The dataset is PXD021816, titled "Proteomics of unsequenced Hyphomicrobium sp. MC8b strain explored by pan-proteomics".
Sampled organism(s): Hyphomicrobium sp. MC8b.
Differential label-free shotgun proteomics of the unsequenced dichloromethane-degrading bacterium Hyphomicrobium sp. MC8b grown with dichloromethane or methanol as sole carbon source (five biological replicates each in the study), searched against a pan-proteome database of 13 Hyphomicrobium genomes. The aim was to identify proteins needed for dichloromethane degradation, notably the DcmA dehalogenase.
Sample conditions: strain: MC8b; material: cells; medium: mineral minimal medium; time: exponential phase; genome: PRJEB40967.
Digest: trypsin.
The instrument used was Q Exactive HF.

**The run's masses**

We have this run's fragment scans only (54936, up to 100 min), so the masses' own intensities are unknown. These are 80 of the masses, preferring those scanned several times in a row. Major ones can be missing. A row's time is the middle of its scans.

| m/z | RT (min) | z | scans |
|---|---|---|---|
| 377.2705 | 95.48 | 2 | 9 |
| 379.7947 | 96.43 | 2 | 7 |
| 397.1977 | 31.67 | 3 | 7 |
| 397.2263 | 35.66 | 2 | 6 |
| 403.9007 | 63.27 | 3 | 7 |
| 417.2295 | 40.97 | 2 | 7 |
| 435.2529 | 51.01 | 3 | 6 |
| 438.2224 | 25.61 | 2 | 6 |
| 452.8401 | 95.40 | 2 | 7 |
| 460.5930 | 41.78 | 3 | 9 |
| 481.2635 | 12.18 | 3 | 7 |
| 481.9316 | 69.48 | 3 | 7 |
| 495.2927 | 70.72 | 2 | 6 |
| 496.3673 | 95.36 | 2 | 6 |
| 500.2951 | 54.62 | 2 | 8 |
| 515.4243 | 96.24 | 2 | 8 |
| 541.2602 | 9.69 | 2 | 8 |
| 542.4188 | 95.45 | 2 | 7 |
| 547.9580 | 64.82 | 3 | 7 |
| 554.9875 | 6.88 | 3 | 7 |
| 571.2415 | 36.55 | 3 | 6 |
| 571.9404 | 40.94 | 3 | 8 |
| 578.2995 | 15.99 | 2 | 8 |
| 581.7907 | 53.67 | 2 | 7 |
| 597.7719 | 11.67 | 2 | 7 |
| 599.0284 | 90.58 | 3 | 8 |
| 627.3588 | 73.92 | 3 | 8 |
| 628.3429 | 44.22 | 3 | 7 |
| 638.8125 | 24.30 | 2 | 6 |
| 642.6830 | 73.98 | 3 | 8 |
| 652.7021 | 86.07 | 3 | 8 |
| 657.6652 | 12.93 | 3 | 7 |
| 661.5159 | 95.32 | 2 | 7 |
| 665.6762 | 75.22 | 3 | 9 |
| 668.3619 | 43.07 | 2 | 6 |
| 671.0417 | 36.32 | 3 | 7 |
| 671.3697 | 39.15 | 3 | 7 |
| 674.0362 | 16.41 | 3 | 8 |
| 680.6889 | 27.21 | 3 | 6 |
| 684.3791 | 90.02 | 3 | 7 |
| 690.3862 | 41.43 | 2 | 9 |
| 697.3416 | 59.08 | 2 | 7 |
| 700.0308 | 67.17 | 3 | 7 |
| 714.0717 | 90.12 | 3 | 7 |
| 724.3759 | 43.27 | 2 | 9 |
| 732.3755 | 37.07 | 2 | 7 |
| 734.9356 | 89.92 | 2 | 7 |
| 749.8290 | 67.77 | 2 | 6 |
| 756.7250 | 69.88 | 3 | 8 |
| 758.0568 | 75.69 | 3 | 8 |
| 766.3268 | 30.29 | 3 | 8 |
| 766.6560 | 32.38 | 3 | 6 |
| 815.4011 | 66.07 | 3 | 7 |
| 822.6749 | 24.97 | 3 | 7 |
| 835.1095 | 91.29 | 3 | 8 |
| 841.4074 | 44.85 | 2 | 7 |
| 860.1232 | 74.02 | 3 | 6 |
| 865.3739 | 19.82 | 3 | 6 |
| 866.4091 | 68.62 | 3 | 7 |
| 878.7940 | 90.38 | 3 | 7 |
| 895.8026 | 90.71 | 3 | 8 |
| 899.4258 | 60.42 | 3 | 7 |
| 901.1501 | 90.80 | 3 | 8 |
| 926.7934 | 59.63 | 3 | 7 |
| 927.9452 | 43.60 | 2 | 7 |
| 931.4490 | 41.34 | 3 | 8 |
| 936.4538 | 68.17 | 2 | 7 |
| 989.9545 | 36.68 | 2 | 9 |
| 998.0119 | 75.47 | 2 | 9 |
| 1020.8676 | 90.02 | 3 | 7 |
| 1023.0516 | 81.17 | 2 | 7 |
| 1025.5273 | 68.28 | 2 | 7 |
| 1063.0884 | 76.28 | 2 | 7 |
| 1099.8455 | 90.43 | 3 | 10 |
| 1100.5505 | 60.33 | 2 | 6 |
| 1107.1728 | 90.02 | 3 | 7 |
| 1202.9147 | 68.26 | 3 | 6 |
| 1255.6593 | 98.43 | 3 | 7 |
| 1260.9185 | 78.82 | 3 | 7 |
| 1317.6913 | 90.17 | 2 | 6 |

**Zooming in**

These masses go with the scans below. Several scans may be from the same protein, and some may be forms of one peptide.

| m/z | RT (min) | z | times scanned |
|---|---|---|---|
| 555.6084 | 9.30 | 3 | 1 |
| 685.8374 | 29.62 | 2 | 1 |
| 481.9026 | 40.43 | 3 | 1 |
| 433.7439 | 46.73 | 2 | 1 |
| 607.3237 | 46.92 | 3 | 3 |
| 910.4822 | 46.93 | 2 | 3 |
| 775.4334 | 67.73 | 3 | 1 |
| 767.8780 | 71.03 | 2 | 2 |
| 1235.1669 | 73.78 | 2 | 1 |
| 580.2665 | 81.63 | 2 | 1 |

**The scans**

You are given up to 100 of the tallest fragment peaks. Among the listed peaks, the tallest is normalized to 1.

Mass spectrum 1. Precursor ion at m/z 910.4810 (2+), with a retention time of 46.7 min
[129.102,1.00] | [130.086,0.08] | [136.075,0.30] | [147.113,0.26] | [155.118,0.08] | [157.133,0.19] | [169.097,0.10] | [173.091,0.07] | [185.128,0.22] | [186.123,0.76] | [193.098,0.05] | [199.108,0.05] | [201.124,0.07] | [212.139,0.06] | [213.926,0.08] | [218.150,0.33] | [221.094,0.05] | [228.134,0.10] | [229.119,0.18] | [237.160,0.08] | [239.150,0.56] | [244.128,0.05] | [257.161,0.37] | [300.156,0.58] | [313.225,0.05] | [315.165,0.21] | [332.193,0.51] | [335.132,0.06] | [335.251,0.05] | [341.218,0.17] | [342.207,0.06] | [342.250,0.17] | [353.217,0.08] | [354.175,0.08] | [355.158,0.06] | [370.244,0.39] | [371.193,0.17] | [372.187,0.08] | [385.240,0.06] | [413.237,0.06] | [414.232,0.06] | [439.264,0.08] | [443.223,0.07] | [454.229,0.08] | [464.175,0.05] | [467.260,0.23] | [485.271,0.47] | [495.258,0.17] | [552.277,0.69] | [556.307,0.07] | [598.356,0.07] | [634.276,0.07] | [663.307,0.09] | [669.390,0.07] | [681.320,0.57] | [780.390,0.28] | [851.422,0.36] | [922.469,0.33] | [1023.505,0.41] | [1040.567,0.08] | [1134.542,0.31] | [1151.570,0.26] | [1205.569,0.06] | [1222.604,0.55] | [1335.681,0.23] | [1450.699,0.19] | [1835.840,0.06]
Peak assignments: y1-18 at 129.102, b2 at 186.123, y5 at 552.277, internal ALD at 300.156, y6 at 681.320, b3-18 at 239.150, y12 at 1222.604, y3 at 332.193, b5 at 485.271, y10 at 1023.505, b4 at 370.244, b3 at 257.161, y8 at 851.422, y2 at 218.150, y9 at 922.469, y11-17 at 1134.542, Imm-Y at 136.075, y7 at 780.390, y1 at 147.113, y11 at 1151.570, b5-18 at 467.260, y13 at 1335.681, internal AL at 185.128, y3-17 at 315.165, internal AL-28 at 157.133, y14 at 1450.699, internal LD at 229.119, internal AAVE at 371.193, y4 at 495.258, a4 at 342.250, b2-17 at 169.097, y6-18 at 663.307, internal AQTA at 372.187, b11 at 1040.567, y1-17 at 130.086, b4-17 at 353.217, b6 at 598.356, y2-17 at 201.124, b7 at 669.390, internal TA at 173.091, y12-17 at 1205.569, internal GYN at 335.132, internal LAQT at 414.232, internal ALDL at 413.237, internal KAL at 313.225, internal TAA at 244.128, internal EGYN at 464.175
Peptide call: GKALDLAQTAAVEGYNAK
Reliability: very high, 99%

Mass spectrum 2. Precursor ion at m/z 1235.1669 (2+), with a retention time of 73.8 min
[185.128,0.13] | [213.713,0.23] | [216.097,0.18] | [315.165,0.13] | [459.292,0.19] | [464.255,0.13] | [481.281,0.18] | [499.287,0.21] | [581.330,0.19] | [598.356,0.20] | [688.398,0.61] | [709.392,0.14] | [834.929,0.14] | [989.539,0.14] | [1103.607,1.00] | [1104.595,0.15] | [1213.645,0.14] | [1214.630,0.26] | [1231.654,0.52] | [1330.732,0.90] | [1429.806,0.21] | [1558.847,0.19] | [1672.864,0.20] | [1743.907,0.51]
Peak assignments: y11 at 1103.607, y13 at 1330.732, y6 at 688.398, y12 at 1231.654, y17 at 1743.907, y12-17 at 1214.630, y14 at 1429.806, b5 at 499.287, y16 at 1672.864, b6 at 598.356, b6-17 at 581.330, y4 at 459.292, y15 at 1558.847, internal TN at 216.097, b5-18 at 481.281, y12-18 at 1213.645, b7-17 at 709.392, b2 at 185.128, internal VTN at 315.165
Peptide call: ALVTNVQANEVVQGGSTLTQQLAK
Reliability: very high, 99%
Source protein: Penicillin-binding protein 1A (SAMN04488557_1438, A0A1I7NB73, Hyphomicrobium facile)

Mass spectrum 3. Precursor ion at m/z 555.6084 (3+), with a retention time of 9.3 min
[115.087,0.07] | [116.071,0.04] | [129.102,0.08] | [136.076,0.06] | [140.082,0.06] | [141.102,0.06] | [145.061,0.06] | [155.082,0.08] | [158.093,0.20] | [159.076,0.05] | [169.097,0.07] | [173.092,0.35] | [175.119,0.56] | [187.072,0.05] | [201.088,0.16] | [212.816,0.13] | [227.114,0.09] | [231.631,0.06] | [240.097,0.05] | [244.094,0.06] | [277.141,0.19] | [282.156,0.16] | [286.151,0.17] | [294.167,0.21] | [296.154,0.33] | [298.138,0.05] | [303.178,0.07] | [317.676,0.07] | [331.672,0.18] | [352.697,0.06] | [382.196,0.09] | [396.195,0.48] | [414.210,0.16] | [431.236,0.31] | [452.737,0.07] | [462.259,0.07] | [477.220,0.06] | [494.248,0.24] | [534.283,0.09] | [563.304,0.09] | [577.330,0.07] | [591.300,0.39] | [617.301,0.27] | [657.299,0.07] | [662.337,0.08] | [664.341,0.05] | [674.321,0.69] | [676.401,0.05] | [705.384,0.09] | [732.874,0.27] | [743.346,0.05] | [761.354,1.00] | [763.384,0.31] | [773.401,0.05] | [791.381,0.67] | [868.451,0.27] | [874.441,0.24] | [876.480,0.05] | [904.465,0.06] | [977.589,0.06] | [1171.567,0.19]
Peak assignments: y7 at 761.354, y6 at 674.321, b7 at 791.381, y1 at 175.119, b7(2+) at 396.195, b5 at 591.300, a2 at 173.092, b5(2+) at 296.154, y3 at 431.236, a7 at 763.384, y13(2+) at 732.874, y5 at 617.301, y8 at 874.441, b4 at 494.248, internal HR at 294.167, y1-17 at 158.093, y11 at 1171.567, b6(2+) at 331.672, y2-17 at 286.151, b2 at 201.088, y3-17 at 414.210, a5 at 563.304, b6 at 662.337, internal HRPA at 462.259, internal PA at 169.097, y6-17 at 657.299, y2 at 303.178, b8(2+) at 452.737, b4-17 at 477.220, internal PA-28 at 141.102, internal GGE at 244.094, internal SG at 145.061, b8 at 904.465, y7-18 at 743.346, internal PAE at 298.138, internal GE-28 at 159.076, y12(2+) at 664.341, internal GE at 187.072
Peptide call: AEHRPAELSGGEQQR
Reliability: very high, 99%
Source protein: Lipoprotein-releasing system ATP-binding protein (SAMN04488557_2047, A0A1I7NGB6, Hyphomicrobium facile)

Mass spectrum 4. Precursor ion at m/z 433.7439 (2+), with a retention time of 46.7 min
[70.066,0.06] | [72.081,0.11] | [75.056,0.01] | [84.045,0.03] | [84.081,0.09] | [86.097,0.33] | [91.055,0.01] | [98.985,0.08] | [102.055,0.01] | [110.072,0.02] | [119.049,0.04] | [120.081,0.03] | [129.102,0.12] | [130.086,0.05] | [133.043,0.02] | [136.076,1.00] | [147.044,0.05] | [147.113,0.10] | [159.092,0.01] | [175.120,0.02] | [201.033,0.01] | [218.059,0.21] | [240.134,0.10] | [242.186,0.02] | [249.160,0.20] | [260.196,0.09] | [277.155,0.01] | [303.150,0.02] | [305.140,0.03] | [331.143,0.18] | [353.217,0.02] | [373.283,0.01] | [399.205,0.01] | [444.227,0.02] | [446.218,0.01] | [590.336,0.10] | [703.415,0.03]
Peak assignments: Imm-Y at 136.076, Imm-L/I at 86.097, internal GC[Carbamidomethyl] at 218.059, a2 at 249.160, internal LGC[Carbamidomethyl] at 331.143, y1-18 at 129.102, y1 at 147.113, y5 at 590.336, Imm-K-17 at 84.081, y2 at 260.196, y1-17 at 130.086, y6 at 703.415, internal LGC[Carbamidomethyl]I at 444.227, Imm-C(cam) at 133.043, y2-18 at 242.186, y3 at 373.283, b2 at 277.155
Peptide call: YLGC[Carbamidomethyl]ILK
Reliability: very high, 98%

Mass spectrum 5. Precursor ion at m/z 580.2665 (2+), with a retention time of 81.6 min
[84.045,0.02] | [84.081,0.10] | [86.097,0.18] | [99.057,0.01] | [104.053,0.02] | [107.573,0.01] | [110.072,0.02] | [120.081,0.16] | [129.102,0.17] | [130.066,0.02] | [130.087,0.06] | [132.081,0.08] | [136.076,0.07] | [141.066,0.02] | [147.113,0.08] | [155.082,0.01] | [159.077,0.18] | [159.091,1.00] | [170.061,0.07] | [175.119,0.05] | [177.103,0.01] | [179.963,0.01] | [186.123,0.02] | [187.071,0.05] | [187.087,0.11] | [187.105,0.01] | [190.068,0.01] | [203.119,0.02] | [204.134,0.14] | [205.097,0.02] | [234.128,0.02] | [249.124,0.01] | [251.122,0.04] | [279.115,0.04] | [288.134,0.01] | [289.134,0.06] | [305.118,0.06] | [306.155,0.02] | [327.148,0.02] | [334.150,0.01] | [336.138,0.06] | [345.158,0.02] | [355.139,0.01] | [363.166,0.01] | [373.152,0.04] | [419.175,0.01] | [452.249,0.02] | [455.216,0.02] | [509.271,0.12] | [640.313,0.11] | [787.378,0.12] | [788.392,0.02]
Peak assignments: Imm-W at 159.091, a2 at 159.077, y1-18 at 129.102, Imm-F at 120.081, y2 at 204.134, y5 at 509.271, y7 at 787.378, y6 at 640.313, Imm-K-17 at 84.081, y1 at 147.113, y1-17 at 130.087, internal FMG at 336.138, b2 at 187.071, b3 at 373.152, internal FM-28 at 251.122, internal FM at 279.115, y4 at 452.249, Imm-M at 104.053, y2-18 at 186.123, internal GF at 205.097, a3 at 345.158, y2-17 at 187.105, internal FT at 249.124, internal GFTG at 363.166, b3-18 at 355.139, internal GF-28 at 177.103
Peptide call: DAWFMGFTGK
Reliability: very high, 99%
Source protein: Penicillin-binding protein 1A (SAMN04488557_1438, A0A1I7NB73, Hyphomicrobium facile)

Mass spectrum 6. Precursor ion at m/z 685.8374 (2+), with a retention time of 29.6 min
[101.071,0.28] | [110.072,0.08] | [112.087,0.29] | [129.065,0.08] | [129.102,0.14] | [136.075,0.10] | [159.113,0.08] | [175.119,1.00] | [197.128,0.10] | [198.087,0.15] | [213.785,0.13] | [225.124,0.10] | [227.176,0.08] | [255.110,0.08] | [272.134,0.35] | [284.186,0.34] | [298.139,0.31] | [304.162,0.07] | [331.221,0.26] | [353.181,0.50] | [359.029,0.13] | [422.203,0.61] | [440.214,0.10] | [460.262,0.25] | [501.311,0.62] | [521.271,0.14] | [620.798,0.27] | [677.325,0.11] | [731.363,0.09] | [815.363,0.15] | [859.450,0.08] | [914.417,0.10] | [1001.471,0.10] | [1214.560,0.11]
Peak assignments: y1 at 175.119, b4-18 at 422.203, b3 at 353.181, Imm-R-17 at 112.087, Imm-Q at 101.071, y2 at 331.221, y3 at 460.262, y6-17 at 815.363, b5-18 at 521.271, p-17(2+) at 677.325, b4 at 440.214, a2 at 197.128, b2 at 225.124, y8-17 at 1001.471
Peptide call: [Gln->pyro-Glu]-QIQSVQEDERR
Reliability: very high, 99%

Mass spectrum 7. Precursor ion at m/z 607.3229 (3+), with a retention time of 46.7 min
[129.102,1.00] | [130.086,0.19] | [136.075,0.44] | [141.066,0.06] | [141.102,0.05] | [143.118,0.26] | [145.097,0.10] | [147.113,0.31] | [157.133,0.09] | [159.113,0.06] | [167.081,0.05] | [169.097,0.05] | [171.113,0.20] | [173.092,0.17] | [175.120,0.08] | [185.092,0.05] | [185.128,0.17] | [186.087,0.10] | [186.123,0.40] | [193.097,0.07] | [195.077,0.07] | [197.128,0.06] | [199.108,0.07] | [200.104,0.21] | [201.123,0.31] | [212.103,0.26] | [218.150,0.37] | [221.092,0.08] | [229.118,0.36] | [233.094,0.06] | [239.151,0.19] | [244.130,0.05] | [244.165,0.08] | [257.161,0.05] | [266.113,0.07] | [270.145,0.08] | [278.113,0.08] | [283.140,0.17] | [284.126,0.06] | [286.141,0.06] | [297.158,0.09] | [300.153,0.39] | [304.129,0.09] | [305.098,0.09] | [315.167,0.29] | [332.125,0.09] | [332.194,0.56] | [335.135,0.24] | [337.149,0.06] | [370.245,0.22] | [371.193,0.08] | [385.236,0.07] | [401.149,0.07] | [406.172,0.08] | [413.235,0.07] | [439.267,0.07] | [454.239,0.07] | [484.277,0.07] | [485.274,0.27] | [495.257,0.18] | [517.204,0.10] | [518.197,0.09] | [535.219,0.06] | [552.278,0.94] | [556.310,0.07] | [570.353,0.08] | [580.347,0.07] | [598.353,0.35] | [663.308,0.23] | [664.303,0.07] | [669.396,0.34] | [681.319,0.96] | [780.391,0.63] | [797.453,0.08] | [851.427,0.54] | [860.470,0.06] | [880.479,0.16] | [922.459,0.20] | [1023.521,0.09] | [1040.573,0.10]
Same neutral mass as scan 1, at another charge and at about the same time. Recurring here: that scan's y3, y4, y5, y6, y7, y8, y9 and y10.
Peak assignments: y1-18 at 129.102, y6 at 681.319, y5 at 552.278, y7 at 780.391, y3 at 332.194, y8 at 851.427, Imm-Y at 136.075, b2 at 186.123, internal ALD at 300.153, y2 at 218.150, internal LD at 229.118, b6 at 598.353, b7 at 669.396, y1 at 147.113, y2-17 at 201.123, y3-17 at 315.167, b5 at 485.274, internal AV-28 at 143.118, internal GYN at 335.135, y6-18 at 663.308, b4 at 370.245, internal AQ at 200.104, y9 at 922.459, internal AV at 171.113, y1-17 at 130.086, b3-18 at 239.151, y4 at 495.257, internal AL at 185.128, internal TA at 173.092, b9-18 at 880.479, b11 at 1040.573, internal NA at 186.087, internal TA-28 at 145.097, y10 at 1023.521, internal AL-28 at 157.133, internal GY at 221.092, b8 at 797.453, internal GYNA at 406.172, internal YN at 278.113, internal AAVE at 371.193, b6-18 at 580.347, internal GY-28 at 193.097, internal VEG at 286.141, internal TAA at 244.130, b2-17 at 169.097, b3 at 257.161
Peptide call: GKALDLAQTAAVEGYNAK
Reliability: very high, 99%

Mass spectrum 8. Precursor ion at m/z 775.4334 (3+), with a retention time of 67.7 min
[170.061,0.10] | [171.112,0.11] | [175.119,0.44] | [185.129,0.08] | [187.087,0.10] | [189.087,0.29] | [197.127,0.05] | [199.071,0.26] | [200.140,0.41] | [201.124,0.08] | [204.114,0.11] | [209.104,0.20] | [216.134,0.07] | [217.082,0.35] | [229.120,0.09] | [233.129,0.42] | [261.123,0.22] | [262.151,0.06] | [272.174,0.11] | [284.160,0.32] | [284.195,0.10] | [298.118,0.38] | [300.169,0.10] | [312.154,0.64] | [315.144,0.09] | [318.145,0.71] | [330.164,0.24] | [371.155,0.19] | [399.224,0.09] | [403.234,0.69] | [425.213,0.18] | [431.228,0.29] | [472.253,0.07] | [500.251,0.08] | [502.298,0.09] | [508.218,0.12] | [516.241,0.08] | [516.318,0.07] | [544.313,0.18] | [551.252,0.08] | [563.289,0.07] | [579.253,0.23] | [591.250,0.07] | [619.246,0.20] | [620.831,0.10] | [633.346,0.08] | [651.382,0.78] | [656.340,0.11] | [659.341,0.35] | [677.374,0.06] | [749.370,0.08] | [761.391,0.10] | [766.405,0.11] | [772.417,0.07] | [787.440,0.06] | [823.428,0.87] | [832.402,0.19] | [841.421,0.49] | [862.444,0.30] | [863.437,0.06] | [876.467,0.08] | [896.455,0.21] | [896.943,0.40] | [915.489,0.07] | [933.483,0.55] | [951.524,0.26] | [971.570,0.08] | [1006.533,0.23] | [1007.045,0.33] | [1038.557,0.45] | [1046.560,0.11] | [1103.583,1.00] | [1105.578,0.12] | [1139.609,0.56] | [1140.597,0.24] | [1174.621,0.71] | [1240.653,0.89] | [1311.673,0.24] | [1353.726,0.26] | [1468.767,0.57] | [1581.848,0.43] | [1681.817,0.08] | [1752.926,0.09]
Peak assignments: y11 at 1240.653, y7 at 823.428, y5 at 651.382, internal PYG at 318.145, internal DIT-18 at 312.154, y13 at 1468.767, y10 at 1139.609, y9 at 1038.557, y1 at 175.119, y14 at 1581.848, internal PYGILD at 659.341, internal PYGI at 431.228, y8 at 951.524, y12 at 1353.726, internal DIT at 330.164, y18(2+) at 1006.533, y3 at 425.213, internal PYGIL at 544.313, y6 at 766.405, internal GIL at 284.195, y11(2+) at 620.831, internal GILD at 399.224, b2 at 185.129, y12(2+) at 677.374, y2 at 262.151, b4-17(2+) at 197.127
Peptide call: LAKPYGILDITTSKGDLLYSR
Reliability: very high, 99%
Source protein: Penicillin-binding protein 1A (SAMN04488557_1438, A0A1I7NB73, Hyphomicrobium facile)

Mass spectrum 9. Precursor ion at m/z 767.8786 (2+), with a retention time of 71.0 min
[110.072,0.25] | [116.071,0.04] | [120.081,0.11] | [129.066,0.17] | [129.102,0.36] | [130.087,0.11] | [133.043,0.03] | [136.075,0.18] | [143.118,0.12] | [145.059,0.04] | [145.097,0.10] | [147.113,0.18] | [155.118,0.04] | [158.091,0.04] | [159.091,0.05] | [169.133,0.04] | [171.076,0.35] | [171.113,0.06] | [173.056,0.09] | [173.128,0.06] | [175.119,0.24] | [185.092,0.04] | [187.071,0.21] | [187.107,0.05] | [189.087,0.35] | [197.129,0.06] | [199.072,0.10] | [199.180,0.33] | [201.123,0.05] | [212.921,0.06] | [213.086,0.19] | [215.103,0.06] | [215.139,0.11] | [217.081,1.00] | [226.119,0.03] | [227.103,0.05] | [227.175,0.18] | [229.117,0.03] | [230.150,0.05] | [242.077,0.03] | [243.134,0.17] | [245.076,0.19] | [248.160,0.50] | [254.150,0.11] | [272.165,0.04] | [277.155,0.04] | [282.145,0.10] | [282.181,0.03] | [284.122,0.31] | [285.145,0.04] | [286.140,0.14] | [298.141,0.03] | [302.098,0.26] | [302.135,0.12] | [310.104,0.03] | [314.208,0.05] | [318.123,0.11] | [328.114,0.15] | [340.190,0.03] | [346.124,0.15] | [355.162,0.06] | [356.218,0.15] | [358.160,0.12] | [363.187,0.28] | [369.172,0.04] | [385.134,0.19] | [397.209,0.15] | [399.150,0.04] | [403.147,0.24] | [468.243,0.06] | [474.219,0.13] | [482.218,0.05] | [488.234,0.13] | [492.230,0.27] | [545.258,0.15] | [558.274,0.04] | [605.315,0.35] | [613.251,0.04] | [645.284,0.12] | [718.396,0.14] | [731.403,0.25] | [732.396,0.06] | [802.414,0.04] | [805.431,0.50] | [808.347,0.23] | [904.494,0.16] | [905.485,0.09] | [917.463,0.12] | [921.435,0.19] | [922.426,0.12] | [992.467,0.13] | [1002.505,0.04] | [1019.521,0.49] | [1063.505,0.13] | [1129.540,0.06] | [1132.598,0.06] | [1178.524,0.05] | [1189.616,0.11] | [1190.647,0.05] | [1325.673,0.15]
Peak assignments: b2 at 217.081, y9 at 1019.521, y1-18 at 129.102, a2 at 189.087, internal DEG at 302.098, b4 at 403.147, b4-18 at 385.134, y1 at 147.113, y8 at 904.494, b3-18 at 328.114, b3 at 346.124, internal LLE at 356.218, internal GID at 286.140, internal LED at 358.160, y11 at 1189.616, y1-17 at 130.087, b2-18 at 199.072, y10 at 1132.598, internal ISL at 314.208, y9-17 at 1002.505, b6-18 at 613.251
Peptide call: TDEGIDISLLEDSK
Reliability: high, 85%

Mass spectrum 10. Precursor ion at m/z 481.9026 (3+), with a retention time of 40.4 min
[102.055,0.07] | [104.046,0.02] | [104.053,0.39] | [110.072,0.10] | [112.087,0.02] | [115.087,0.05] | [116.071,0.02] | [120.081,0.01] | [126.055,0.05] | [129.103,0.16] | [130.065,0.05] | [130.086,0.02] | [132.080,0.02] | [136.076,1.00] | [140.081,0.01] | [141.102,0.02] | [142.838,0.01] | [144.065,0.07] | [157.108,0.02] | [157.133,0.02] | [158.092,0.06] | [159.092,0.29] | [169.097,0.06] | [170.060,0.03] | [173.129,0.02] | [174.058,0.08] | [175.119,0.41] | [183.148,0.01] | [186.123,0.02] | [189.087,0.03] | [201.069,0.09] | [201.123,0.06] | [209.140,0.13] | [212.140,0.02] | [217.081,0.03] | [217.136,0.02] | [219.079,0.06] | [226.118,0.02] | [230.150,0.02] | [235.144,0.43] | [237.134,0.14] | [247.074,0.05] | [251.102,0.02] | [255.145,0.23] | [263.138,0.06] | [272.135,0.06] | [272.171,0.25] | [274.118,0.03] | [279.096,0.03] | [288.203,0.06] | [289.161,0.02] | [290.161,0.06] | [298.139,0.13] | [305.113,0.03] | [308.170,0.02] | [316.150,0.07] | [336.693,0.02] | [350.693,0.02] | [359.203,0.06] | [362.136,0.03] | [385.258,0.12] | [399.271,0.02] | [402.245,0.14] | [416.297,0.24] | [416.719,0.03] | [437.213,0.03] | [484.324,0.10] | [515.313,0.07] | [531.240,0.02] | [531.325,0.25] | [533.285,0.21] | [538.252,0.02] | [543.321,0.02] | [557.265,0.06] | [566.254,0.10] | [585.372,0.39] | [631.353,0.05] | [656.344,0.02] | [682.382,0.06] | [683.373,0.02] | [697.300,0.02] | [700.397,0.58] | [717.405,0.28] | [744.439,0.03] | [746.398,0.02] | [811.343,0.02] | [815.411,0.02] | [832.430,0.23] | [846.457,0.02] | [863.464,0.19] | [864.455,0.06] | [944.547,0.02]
Peak assignments: y1 at 175.119, Imm-M at 104.053, y4 at 533.285, y3 at 402.245, b2 at 237.134, a2 at 209.140, b5 at 566.254, Imm-H at 110.072, Imm-E at 102.055, b3-18 at 290.161, y2-17 at 272.135, y1-17 at 158.092, b4 at 437.213, b3 at 308.170, Imm-R-17 at 112.087, b6 at 697.300, y2 at 289.161, y6 at 746.398, b7 at 811.343, y1-18 at 157.108
Peptide call: HVAEEMNVMLNR via the M+1 peak
Reliability: very high, 99%
Source protein: Penicillin-binding protein 1A (SAMN04488557_1438, A0A1I7NB73, Hyphomicrobium facile)

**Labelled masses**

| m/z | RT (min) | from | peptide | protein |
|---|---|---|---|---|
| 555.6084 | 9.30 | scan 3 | AEHRPAELSGGEQQR | Lipoprotein-releasing system ATP-binding protein (A0A1I7NGB6) |
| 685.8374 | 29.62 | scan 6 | [Gln->pyro-Glu]-QIQSVQEDERR | - |
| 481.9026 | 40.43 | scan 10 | HVAEEMNVMLNR via the M+1 peak | Penicillin-binding protein 1A (A0A1I7NB73) |
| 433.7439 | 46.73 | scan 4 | YLGC[Carbamidomethyl]ILK | - |
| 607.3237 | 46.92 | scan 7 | GKALDLAQTAAVEGYNAK | - |
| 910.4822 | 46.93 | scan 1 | GKALDLAQTAAVEGYNAK | - |
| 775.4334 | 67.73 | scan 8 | LAKPYGILDITTSKGDLLYSR | Penicillin-binding protein 1A (A0A1I7NB73) |
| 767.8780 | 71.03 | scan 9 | TDEGIDISLLEDSK | - |
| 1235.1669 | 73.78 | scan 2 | ALVTNVQANEVVQGGSTLTQQLAK | Penicillin-binding protein 1A (A0A1I7NB73) |
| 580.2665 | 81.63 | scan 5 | DAWFMGFTGK | Penicillin-binding protein 1A (A0A1I7NB73) |

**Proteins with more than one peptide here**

- Scans 2, 5, 8 and 10: 4 peptides of Penicillin-binding protein 1A (SAMN04488557_1438, A0A1I7NB73, Hyphomicrobium facile). These scans cover residues 155-178, 519-539, 553-564 and 593-602 of its 785 residues.